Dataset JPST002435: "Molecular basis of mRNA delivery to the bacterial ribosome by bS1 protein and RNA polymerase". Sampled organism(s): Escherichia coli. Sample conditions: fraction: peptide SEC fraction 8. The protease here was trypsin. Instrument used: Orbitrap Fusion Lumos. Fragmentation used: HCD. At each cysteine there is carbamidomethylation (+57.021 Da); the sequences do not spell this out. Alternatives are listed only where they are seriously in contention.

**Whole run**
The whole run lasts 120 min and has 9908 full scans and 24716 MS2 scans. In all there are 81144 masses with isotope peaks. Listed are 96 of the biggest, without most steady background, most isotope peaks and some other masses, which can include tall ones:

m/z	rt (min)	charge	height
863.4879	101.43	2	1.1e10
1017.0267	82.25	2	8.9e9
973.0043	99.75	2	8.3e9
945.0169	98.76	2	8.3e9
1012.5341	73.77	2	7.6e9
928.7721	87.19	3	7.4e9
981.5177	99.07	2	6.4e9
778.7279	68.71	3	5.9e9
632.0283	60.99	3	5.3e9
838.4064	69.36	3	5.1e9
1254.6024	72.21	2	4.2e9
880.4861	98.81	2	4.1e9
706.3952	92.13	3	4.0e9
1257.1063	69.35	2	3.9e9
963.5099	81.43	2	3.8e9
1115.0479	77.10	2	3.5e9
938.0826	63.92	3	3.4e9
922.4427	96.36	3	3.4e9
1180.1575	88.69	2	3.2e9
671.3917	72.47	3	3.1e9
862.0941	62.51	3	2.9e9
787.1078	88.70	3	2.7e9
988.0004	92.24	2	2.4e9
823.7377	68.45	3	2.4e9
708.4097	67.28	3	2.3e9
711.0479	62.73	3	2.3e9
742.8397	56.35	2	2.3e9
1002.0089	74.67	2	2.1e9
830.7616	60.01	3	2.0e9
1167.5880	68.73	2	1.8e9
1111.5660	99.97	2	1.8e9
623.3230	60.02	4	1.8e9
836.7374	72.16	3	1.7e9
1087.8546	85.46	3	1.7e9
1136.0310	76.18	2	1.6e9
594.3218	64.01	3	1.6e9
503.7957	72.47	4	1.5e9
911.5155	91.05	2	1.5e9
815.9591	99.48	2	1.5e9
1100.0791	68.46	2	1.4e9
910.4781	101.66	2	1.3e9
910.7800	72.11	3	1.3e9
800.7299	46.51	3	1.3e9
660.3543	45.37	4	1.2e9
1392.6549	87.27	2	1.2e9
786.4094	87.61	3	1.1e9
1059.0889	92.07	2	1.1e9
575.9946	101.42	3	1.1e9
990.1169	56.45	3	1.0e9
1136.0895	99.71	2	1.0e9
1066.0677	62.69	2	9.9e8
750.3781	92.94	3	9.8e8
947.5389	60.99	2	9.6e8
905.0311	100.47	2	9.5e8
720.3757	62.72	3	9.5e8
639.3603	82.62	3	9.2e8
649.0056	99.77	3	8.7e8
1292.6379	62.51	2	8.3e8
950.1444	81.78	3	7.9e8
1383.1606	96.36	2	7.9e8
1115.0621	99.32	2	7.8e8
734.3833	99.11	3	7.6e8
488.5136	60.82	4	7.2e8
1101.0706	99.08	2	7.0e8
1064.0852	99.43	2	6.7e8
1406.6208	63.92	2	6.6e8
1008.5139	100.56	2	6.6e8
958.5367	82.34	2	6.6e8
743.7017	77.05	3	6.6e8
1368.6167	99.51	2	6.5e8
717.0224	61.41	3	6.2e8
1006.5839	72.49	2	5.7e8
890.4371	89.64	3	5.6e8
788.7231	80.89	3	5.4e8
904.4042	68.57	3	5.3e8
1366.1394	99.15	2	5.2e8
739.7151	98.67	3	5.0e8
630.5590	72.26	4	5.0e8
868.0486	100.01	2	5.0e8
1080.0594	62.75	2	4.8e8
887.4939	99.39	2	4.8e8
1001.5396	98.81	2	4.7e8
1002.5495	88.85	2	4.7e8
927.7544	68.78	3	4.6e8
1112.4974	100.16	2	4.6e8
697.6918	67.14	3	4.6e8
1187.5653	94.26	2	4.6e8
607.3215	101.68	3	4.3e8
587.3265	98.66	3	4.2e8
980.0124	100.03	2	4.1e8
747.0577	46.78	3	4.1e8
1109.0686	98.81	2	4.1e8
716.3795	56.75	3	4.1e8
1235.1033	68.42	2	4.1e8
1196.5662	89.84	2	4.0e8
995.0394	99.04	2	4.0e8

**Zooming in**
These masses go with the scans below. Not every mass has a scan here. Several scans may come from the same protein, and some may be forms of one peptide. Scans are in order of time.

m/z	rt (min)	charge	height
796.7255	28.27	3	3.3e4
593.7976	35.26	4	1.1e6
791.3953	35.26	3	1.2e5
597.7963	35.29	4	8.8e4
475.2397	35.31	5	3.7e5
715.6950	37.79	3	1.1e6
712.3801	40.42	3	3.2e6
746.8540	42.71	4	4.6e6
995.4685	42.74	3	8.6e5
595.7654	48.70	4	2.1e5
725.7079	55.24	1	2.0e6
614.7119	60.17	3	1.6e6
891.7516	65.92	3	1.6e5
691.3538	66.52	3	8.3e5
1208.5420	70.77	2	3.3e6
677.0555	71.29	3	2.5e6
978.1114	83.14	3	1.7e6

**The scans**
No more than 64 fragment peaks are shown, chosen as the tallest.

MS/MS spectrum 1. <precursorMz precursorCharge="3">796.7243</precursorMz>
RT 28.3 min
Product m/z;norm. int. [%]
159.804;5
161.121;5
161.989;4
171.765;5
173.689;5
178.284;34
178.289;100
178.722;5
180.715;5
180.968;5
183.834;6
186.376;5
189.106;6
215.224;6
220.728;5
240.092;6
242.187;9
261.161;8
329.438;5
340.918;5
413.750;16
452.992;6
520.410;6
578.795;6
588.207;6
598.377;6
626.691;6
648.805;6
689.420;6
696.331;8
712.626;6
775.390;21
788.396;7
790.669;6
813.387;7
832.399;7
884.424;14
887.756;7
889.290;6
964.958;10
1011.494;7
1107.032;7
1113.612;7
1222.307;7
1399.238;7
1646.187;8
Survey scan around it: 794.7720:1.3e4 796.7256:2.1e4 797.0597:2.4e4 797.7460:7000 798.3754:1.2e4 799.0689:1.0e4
Peak annotations: 261.161 is b2; 696.331 is b12(2+); 775.390 is parent-64(3+); 788.396 is b14(2+); 813.387 is y7; 832.399 is y15(2+); 884.424 is y8; 964.958 is y17(2+)
Proposed sequence: IFAQHQPDAVM(ox)HLAAESHVDR
ID confidence: 0.90
Not ruled out: nothing close
Protein: dTDP-glucose 4,6-dehydratase 1 (rfbB, P37759)

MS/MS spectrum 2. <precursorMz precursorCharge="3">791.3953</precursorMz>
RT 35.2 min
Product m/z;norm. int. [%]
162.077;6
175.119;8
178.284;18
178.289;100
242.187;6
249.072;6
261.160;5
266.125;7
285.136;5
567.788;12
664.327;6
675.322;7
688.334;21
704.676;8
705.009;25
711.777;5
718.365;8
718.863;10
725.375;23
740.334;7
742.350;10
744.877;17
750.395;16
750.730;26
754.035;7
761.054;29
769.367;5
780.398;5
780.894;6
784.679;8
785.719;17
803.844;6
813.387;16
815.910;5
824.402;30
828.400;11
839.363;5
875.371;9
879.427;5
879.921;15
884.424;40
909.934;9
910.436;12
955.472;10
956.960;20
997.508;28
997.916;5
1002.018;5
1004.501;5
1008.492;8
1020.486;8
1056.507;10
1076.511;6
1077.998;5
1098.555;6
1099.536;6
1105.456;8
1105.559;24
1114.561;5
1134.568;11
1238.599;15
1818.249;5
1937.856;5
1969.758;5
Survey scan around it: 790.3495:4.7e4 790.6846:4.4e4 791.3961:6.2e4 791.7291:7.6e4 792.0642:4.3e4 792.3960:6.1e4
Relative to scan 1, the neutral mass is about 15.99 Da lighter. Recurring here: that scan's b2, y7 and y8. Shifted by that mass, divided by the ion's charge: scan 1's b12(2+) to 688.334, b14(2+) to 780.398, y15(2+) to 824.402, y17(2+) to 956.960.
Peak annotations: 175.119 is y1; 261.160 is b2; 266.125 is int QH; 567.788 is y10(2+); 688.334 is b12(2+); 704.676 is y19(3+); 718.365 is y13(2+); 718.863 is y13(2+) iso1; 725.375 is b6; 742.350 is y6; 744.877 is b13(2+); 780.398 is b14(2+); 780.894 is b14(2+) iso1; 785.719 is parent-17(3+); 813.387 is y7; 815.910 is b15(2+); 824.402 is y15(2+); 879.427 is y16-18(2+); 879.921 is y16-17(2+); 884.424 is y8; 956.960 is y17(2+); 997.508 is y9; 1008.492 is b9; 1056.507 is y19(2+); 1099.536 is b20(2+); 1134.568 is y10; 1238.599 is b11
Proposed sequence: IFAQHQPDAVMHLAAESHVDR
ID confidence: 0.99
Not ruled out: nothing close
Protein: dTDP-glucose 4,6-dehydratase 1 (rfbB, P37759)

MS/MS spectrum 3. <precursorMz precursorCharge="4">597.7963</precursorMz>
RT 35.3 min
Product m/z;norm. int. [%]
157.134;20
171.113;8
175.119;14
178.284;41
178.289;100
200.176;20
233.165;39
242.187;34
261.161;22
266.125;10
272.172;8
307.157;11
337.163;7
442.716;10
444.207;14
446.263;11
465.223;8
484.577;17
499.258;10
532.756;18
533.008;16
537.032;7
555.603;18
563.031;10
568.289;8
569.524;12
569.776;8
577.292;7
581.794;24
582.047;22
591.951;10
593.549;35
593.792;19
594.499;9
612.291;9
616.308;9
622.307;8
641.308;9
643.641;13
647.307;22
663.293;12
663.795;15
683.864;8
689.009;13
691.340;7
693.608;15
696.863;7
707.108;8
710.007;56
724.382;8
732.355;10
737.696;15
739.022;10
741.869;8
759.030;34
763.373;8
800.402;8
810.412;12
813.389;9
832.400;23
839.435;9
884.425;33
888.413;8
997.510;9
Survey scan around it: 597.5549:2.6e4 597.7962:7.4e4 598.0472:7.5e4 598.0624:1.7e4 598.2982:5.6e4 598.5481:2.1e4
Same neutral mass as scan 1, at another charge, but 7 min later. Shared peaks include scan 1's b2, y7, y8 and y15(2+).
Peak annotations: 175.119 is y1; 233.165 is a2; 261.161 is b2; 307.157 is y5(2+); 337.163 is int AQH; 442.716 is y8(2+); 465.223 is int AQHQ; 484.577 is y13(3+); 499.258 is y9(2+); 532.756 is y19(4+); 533.008 is y19(4+) iso1; 569.524 is y20(4+); 569.776 is y20(4+) iso1; 581.794 is parent-64(4+); 582.047 is parent-64(4+) iso1; 641.308 is y11(2+); 643.641 is y17(3+); 710.007 is y19(3+); 759.030 is y20(3+); 800.402 is y15-64(2+); 813.389 is y7; 832.400 is y15(2+); 884.425 is y8; 997.510 is y9
Proposed sequence: IFAQHQPDAVM(ox)HLAAESHVDR
ID confidence: 0.99
Not ruled out: nothing close
Protein: dTDP-glucose 4,6-dehydratase 1 (rfbB, P37759)

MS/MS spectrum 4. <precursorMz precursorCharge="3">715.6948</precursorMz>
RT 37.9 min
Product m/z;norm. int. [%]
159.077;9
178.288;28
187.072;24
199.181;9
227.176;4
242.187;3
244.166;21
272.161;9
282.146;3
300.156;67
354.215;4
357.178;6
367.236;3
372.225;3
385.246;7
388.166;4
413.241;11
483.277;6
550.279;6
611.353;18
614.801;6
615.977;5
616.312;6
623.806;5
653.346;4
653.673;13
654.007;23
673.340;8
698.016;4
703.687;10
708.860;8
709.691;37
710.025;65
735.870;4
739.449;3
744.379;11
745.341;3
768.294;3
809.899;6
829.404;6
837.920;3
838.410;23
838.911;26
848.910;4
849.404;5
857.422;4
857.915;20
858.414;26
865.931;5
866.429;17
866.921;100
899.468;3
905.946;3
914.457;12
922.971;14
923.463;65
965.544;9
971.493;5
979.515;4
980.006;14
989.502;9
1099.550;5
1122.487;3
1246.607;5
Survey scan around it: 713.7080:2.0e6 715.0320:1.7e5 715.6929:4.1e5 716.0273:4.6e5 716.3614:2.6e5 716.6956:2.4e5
Peak annotations: 159.077 is a2; 187.072 is b2; 199.181 is int IL-28; 227.176 is int IL; 244.166 is y2; 272.161 is a3; 282.146 is b3-18; 300.156 is b3; 354.215 is y3-18; 372.225 is y3; 385.246 is a4; 413.241 is b4; 483.277 is y9(2+); 611.353 is y6; 614.801 is y11-18(2+); 615.977 is y18(3+); 616.312 is y18(3+) iso1; 623.806 is y11(2+); 653.673 is y19(3+); 654.007 is y19(3+) iso1; 673.340 is y12(2+); 708.860 is y13(2+); 709.691 is parent-18(3+); 710.025 is parent-17(3+); 735.870 is y14-17(2+); 739.449 is y7; 744.379 is y14(2+); 809.899 is y15(2+); 829.404 is y16-18(2+); 838.410 is y16(2+); 838.911 is y16(2+) iso1; 857.915 is y17-18(2+); 858.414 is y17-17(2+); 866.921 is y17(2+); 899.468 is b10; 914.457 is y18-18(2+); 923.463 is y18(2+); 965.544 is y9; 971.493 is y19-17(2+); 980.006 is y19(2+); 1246.607 is y11
Proposed sequence: GEILGGMAAVEQPEKPAAQPK + an aluminium ion in place of three protons (+23.958 Da) (site open)
ID confidence: 0.90
Not ruled out: nothing close
Protein: Small ribosomal subunit protein uS3 (rpsC, P0A7V5)

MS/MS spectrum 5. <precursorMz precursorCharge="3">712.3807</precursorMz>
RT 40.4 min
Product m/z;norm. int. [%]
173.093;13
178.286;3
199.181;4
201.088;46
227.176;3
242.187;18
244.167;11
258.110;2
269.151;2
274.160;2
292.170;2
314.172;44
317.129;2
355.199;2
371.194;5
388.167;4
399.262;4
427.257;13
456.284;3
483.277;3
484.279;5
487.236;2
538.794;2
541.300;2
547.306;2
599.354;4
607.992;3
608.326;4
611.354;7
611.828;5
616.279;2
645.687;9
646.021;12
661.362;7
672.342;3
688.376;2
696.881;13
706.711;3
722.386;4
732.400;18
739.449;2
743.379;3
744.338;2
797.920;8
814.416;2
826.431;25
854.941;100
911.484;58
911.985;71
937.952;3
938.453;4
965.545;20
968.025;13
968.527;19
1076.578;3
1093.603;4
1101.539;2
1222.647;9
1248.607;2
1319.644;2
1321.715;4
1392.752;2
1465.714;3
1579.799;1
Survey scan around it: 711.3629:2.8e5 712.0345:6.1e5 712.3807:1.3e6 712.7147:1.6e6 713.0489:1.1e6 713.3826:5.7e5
Relative to scan 4, this peptide measures about 9.94 Da lighter. Recurring here: that scan's y2, y6, y7, y9 and y9(2+).
Peak annotations: 173.093 is a2; 199.181 is int IL-28; 201.088 is b2; 227.176 is int IL; 244.167 is y2; 258.110 is int EQ; 314.172 is b3; 317.129 is int GGMA; 355.199 is y3-17; 371.194 is int AAVE; 399.262 is a4; 427.257 is b4; 456.284 is a5; 483.277 is y9(2+); 484.279 is b5; 538.794 is y10-17(2+); 541.300 is b6; 547.306 is y10(2+); 607.992 is y18(3+); 608.326 is y18(3+) iso1; 611.354 is y6; 611.828 is y11(2+); 645.687 is y19(3+); 646.021 is y19(3+) iso1; 661.362 is y12(2+); 672.342 is b7; 696.881 is y13(2+); 706.711 is parent-17(3+); 732.400 is y14(2+); 739.449 is y7; 743.379 is b8; 797.920 is y15(2+); 814.416 is b9; 826.431 is y16(2+); 854.941 is y17(2+); 911.484 is y18(2+); 911.985 is y18(2+) iso1; 965.545 is y9; 968.025 is y19(2+); 968.527 is y19(2+) iso1; 1076.578 is y10-17; 1093.603 is y10; 1222.647 is y11; 1321.715 is y12; 1392.752 is y13
Proposed sequence: GE(me)ILGGMAAVEQPEKPAAQPK
ID confidence: 0.90
Not ruled out: nothing close
Protein: Small ribosomal subunit protein uS3 (rpsC, P0A7V5)

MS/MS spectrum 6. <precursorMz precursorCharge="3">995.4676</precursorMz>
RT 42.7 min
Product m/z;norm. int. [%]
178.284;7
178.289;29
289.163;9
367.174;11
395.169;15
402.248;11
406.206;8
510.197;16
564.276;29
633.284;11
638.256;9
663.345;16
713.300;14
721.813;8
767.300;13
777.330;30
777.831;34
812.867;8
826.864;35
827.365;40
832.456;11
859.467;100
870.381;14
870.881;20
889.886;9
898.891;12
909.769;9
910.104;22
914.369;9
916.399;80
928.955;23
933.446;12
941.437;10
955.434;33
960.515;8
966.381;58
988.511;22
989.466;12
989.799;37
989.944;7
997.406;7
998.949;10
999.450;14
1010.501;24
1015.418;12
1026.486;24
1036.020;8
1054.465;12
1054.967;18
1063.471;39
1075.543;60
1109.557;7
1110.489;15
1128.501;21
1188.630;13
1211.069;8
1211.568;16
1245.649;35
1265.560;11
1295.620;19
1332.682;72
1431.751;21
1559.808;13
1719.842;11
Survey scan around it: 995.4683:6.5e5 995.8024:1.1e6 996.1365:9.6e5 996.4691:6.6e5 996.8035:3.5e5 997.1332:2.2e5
Peak annotations: 367.174 is a4; 395.169 is b4; 406.206 is y4; 510.197 is b5; 564.276 is y6; 633.284 is b11(2+); 638.256 is b6; 663.345 is y7; 713.300 is b12(2+); 767.300 is b7; 777.330 is b13(2+); 777.831 is b13(2+) iso1; 826.864 is b14(2+); 827.365 is b14(2+) iso1; 859.467 is y9; 870.381 is b15(2+); 870.881 is b15(2+) iso1; 889.886 is b16-18(2+); 898.891 is b16(2+); 909.769 is y25(3+); 910.104 is y25(3+) iso1; 914.369 is b8; 928.955 is y18(2+); 933.446 is y26(3+); 955.434 is b17(2+); 988.511 is y10; 989.466 is parent-18(3+); 989.799 is parent-17(3+); 989.944 is b18-18(2+); 997.406 is b9-18; 998.949 is b18(2+); 999.450 is b18(2+) iso1; 1015.418 is b9; 1036.020 is y20(2+); 1054.465 is b19-18(2+); 1054.967 is b19-17(2+); 1063.471 is b19(2+); 1075.543 is y11; 1109.557 is y21(2+); 1110.489 is b10-18; 1128.501 is b10; 1188.630 is y12; 1211.069 is b22(2+); 1211.568 is b22(2+) iso1; 1245.649 is y13; 1265.560 is b11; 1295.620 is y24(2+); 1332.682 is y14; 1431.751 is y15; 1559.808 is y16; 1719.842 is y17
Proposed sequence: GEAHDQEFTIHCQVSGLSEPVVGTGSSR
ID confidence: 0.99
Not ruled out: nothing close
Protein: Ribonuclease 3 (rnc, P0A7Y2)

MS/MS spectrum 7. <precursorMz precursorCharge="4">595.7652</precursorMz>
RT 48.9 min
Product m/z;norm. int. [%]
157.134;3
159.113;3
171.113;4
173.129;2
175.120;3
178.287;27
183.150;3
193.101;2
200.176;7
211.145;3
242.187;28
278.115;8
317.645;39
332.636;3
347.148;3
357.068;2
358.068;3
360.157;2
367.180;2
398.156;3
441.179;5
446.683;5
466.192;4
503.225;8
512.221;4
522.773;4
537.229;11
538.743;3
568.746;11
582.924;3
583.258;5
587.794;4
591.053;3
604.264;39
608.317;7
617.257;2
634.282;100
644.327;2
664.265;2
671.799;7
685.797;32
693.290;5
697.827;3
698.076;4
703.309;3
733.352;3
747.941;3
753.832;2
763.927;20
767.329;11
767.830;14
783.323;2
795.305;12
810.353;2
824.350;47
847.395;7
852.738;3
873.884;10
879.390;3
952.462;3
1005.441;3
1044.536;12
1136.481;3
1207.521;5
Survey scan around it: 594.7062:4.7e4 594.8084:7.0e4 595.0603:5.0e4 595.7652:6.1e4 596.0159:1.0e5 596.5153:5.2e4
Peak annotations: 175.120 is y1; 183.150 is int PL-28; 211.145 is int PL; 278.115 is int YN; 317.645 is y5(2+); 332.636 is b6(2+); 367.180 is y6(2+); 398.156 is b7(2+); 441.179 is int YYN; 446.683 is b8(2+); 466.192 is y3; 503.225 is b9(2+); 537.229 is y4; 568.746 is b10(2+); 582.924 is b15(3+); 583.258 is b15(3+) iso1; 604.264 is b11(2+); 617.257 is y5-17; 634.282 is y5; 664.265 is b6; 685.797 is b12(2+); 733.352 is y6; 767.329 is b13(2+); 767.830 is b13(2+) iso1; 795.305 is b7; 824.350 is b14(2+); 847.395 is y7; 873.884 is b15(2+); 1005.441 is b9; 1136.481 is b10; 1207.521 is b11
Proposed sequence: TGHHCAMPLMAYYNVPAMCR
ID confidence: 0.99
Not ruled out: nothing close
Protein: Cysteine desulfurase (sufS, Q7ADI4)

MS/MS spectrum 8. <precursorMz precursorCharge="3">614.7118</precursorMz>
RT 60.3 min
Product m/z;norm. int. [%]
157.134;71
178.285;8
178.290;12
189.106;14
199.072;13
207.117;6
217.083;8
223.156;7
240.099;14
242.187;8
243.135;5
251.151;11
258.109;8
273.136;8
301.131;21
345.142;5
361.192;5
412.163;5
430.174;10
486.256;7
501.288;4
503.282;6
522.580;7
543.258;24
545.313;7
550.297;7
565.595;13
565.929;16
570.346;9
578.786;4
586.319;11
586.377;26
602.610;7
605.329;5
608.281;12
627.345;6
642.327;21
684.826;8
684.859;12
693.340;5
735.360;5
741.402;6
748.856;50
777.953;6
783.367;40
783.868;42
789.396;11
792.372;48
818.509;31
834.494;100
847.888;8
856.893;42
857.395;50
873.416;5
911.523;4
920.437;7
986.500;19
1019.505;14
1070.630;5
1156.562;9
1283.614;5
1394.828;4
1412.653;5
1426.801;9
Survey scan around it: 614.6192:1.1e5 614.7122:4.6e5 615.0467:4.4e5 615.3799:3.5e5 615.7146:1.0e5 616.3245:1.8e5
Peak annotations: none
Proposed sequence: unassigned

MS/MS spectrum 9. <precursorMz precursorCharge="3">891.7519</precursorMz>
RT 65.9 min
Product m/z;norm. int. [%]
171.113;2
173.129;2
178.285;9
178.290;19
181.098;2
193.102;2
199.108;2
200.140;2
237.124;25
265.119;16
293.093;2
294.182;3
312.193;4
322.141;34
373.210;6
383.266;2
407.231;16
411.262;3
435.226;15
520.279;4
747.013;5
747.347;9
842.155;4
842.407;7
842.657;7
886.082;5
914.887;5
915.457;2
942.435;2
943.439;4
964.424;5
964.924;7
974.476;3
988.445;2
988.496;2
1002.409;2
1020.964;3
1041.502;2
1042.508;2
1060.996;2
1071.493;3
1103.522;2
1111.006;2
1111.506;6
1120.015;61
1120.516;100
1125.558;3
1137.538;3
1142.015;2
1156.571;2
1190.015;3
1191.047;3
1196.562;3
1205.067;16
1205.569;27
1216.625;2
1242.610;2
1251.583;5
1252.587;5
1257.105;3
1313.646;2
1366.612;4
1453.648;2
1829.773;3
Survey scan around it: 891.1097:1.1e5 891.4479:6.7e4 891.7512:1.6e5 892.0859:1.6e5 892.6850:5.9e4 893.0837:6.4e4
Peak annotations: 171.113 is int GL; 181.098 is int PT-18; 199.108 is int PT; 237.124 is a2; 265.119 is b2; 294.182 is int LPT-18; 312.193 is int LPT; 322.141 is b3; 373.210 is y3; 407.231 is a4; 411.262 is int PTIV; 435.226 is b4; 520.279 is y4; 886.082 is parent-17(3+); 914.887 is y15(2+); 964.424 is y16(2+); 964.924 is y16(2+) iso1; 974.476 is y8; 1020.964 is y17(2+); 1071.493 is y18(2+); 1111.006 is y19-18(2+); 1111.506 is y19-17(2+); 1120.015 is y19(2+); 1120.516 is y9-17; 1137.538 is y9; 1142.015 is b20-18(2+); 1191.047 is b21-17(2+); 1196.562 is y21-17(2+); 1205.067 is y21(2+); 1205.569 is y21(2+) iso1; 1251.583 is y10; 1252.587 is y10 iso1; 1366.612 is y11; 1453.648 is y12
Proposed sequence: TYGLPTIVTNCSN(deam)NYGPYHFPEK
ID confidence: 0.85
Not ruled out: TYGLPTIVTNCSNN(deam)YGPYHFPEK - 0.15
Protein: dTDP-glucose 4,6-dehydratase 1 (rfbB, P37759)

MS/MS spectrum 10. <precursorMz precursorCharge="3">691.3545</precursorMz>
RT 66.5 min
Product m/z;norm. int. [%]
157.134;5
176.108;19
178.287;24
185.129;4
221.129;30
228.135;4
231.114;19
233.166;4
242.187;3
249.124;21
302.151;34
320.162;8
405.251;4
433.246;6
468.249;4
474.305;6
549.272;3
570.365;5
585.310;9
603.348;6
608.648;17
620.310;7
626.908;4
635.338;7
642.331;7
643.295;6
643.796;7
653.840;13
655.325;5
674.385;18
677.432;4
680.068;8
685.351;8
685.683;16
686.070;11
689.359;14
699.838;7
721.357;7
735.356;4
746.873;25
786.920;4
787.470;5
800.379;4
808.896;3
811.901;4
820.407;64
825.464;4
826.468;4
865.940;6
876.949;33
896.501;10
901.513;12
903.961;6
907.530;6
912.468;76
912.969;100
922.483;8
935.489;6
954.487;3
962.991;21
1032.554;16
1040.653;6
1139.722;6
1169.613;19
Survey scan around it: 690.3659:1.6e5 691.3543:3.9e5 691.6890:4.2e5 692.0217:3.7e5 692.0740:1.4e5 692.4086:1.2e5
Peak annotations: 157.134 is int AL-28; 185.129 is int AL; 221.129 is a2; 228.135 is int NI; 231.114 is b2-18; 249.124 is b2; 302.151 is b3-18; 320.162 is b3; 405.251 is a4; 433.246 is b4; 474.305 is y4; 585.310 is y10(2+); 603.348 is y5; 608.648 is y16(3+); 642.331 is y17(3+); 643.295 is b11(2+); 643.796 is b11(2+) iso1; 653.840 is y11(2+); 674.385 is y6; 685.351 is parent-18(3+); 685.683 is parent-17(3+); 689.359 is y12(2+); 699.838 is b12(2+); 735.356 is b13(2+); 746.873 is y13(2+); 787.470 is y7; 811.901 is y14-17(2+); 820.407 is y14(2+); 876.949 is y15(2+); 901.513 is y8; 903.961 is y16-17(2+); 912.468 is y16(2+); 912.969 is y16(2+) iso1; 954.487 is y17-17(2+); 962.991 is y17(2+); 1032.554 is y9; 1169.613 is y10
Proposed sequence: FTALFDAHHMNIAELVSR
ID confidence: 0.99
Not ruled out: nothing close
Protein: Glycine cleavage system transcriptional repressor (gcvR, P0A9I3)

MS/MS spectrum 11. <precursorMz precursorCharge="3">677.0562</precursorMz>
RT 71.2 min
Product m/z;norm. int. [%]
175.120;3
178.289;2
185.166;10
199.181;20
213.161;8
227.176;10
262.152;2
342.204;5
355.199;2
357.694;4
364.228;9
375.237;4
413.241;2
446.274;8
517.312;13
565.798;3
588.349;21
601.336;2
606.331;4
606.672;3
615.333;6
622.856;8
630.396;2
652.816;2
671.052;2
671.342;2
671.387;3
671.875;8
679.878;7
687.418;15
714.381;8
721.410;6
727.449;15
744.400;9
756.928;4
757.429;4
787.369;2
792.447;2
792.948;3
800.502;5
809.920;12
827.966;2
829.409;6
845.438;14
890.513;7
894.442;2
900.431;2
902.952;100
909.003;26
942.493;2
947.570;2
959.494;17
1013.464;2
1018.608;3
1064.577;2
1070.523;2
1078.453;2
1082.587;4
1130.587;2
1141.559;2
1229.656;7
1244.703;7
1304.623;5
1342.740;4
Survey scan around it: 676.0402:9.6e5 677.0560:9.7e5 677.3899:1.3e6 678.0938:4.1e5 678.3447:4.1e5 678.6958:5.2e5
Peak annotations: 175.120 is y1; 185.166 is a2; 213.161 is b2; 262.152 is y2; 375.237 is y3; 446.274 is y4; 517.312 is y5; 588.349 is y6; 606.331 is b11-18(2+); 615.333 is b11(2+); 671.052 is parent-18(3+); 671.387 is parent-17(3+); 671.875 is b12(2+); 687.418 is y7; 721.410 is b13(2+); 756.928 is b14(2+); 757.429 is b14(2+) iso1; 792.447 is b15(2+); 792.948 is b15(2+) iso1; 800.502 is y8; 827.966 is b16(2+); 909.003 is y17(2+); 947.570 is y9; 1064.577 is b10-18; 1082.587 is b10; 1229.656 is b11; 1342.740 is b12
Proposed sequence: VLPDRIETGTFLVAAAISR
ID confidence: 0.99
Not ruled out: nothing close
Protein: UDP-N-acetylglucosamine 1-carboxyvinyltransferase (murA, Q8X9J9)

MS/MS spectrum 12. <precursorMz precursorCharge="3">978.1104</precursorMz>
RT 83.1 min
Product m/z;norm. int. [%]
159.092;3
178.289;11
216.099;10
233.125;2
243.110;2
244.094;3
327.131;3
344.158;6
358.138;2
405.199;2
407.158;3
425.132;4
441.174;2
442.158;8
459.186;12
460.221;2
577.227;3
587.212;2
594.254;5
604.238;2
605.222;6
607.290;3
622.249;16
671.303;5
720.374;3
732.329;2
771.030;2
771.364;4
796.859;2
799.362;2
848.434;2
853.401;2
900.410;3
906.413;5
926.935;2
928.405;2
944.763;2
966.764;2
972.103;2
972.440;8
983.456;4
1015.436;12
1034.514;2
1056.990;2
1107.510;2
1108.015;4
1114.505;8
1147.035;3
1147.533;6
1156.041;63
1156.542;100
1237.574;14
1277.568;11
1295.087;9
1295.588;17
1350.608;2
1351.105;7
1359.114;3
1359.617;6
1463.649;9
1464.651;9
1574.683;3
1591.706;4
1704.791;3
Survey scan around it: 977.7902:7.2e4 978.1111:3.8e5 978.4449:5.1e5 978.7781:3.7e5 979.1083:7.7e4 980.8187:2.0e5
Peak annotations: 159.092 is imm. W; 216.099 is b2; 243.110 is int NQ; 244.094 is int QD; 327.131 is b3-17; 344.158 is b3; 358.138 is int NQD; 405.199 is y3; 407.158 is int QDY; 441.174 is b4-18; 442.158 is b4-17; 459.186 is b4; 460.221 is int PTFN; 594.254 is a5; 604.238 is b5-18; 605.222 is b5-17; 607.290 is int PTFNF; 622.249 is b5; 671.303 is y5; 720.374 is int PTFNFL; 732.329 is y11(2+); 799.362 is y6; 906.413 is y21(3+); 928.405 is y7; 972.103 is parent-18(3+); 972.440 is parent-17(3+); 983.456 is y15(2+); 1015.436 is y8; 1056.990 is y16(2+); 1107.510 is y17(2+); 1108.015 is y17(2+) iso1; 1114.505 is y9; 1147.035 is y18-18(2+); 1147.533 is y18-17(2+); 1156.041 is y18(2+); 1156.542 is y18(2+) iso1; 1237.574 is y19(2+); 1277.568 is y10; 1295.087 is y20(2+); 1295.588 is y20(2+) iso1; 1350.608 is y21-17(2+); 1351.105 is y21-17(2+) iso1; 1359.114 is y21(2+); 1359.617 is y21(2+) iso1; 1463.649 is y11; 1464.651 is y11 iso1; 1574.683 is y12-17; 1591.706 is y12; 1704.791 is y13
Proposed sequence: TNQDYPTFNFLQWYVSEQHEEEK
ID confidence: 0.99
Not ruled out: nothing close
Protein: Bacterial non-heme ferritin (ftnA, P0A9A0)

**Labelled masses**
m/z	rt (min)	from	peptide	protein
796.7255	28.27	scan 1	IFAQHQPDAVM(ox)HLAAESHVDR	rfbB
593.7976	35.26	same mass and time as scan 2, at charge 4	IFAQHQPDAVMHLAAESHVDR	rfbB
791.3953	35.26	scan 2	IFAQHQPDAVMHLAAESHVDR	rfbB
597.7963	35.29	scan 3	IFAQHQPDAVM(ox)HLAAESHVDR	rfbB
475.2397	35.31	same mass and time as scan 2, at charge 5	IFAQHQPDAVMHLAAESHVDR	rfbB
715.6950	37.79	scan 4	GEILGGMAAVEQPEKPAAQPK, carrying an aluminium ion in place of three protons (+23.958 Da) at an undetermined site	rpsC
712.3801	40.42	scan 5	GE(me)ILGGMAAVEQPEKPAAQPK	rpsC
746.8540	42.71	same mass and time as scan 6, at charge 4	GEAHDQEFTIHCQVSGLSEPVVGTGSSR	rnc
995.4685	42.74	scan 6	GEAHDQEFTIHCQVSGLSEPVVGTGSSR	rnc
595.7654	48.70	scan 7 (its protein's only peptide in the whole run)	TGHHCAMPLMAYYNVPAMCR	sufS (rests on one peptide)
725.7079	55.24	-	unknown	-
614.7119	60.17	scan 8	unknown	-
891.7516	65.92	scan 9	TYGLPTIVTNCSN(deam)NYGPYHFPEK (site uncertain)	rfbB
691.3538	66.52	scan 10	FTALFDAHHMNIAELVSR	gcvR
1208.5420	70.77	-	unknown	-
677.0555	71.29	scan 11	VLPDRIETGTFLVAAAISR	murA
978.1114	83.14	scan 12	TNQDYPTFNFLQWYVSEQHEEEK	ftnA

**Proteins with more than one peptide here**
- Scans 1, 2, 3 and 9: 2 peptides of dTDP-glucose 4,6-dehydratase 1 (rfbB, P37759). These scans cover residues 68-88 and 184-206 of its 361 residues.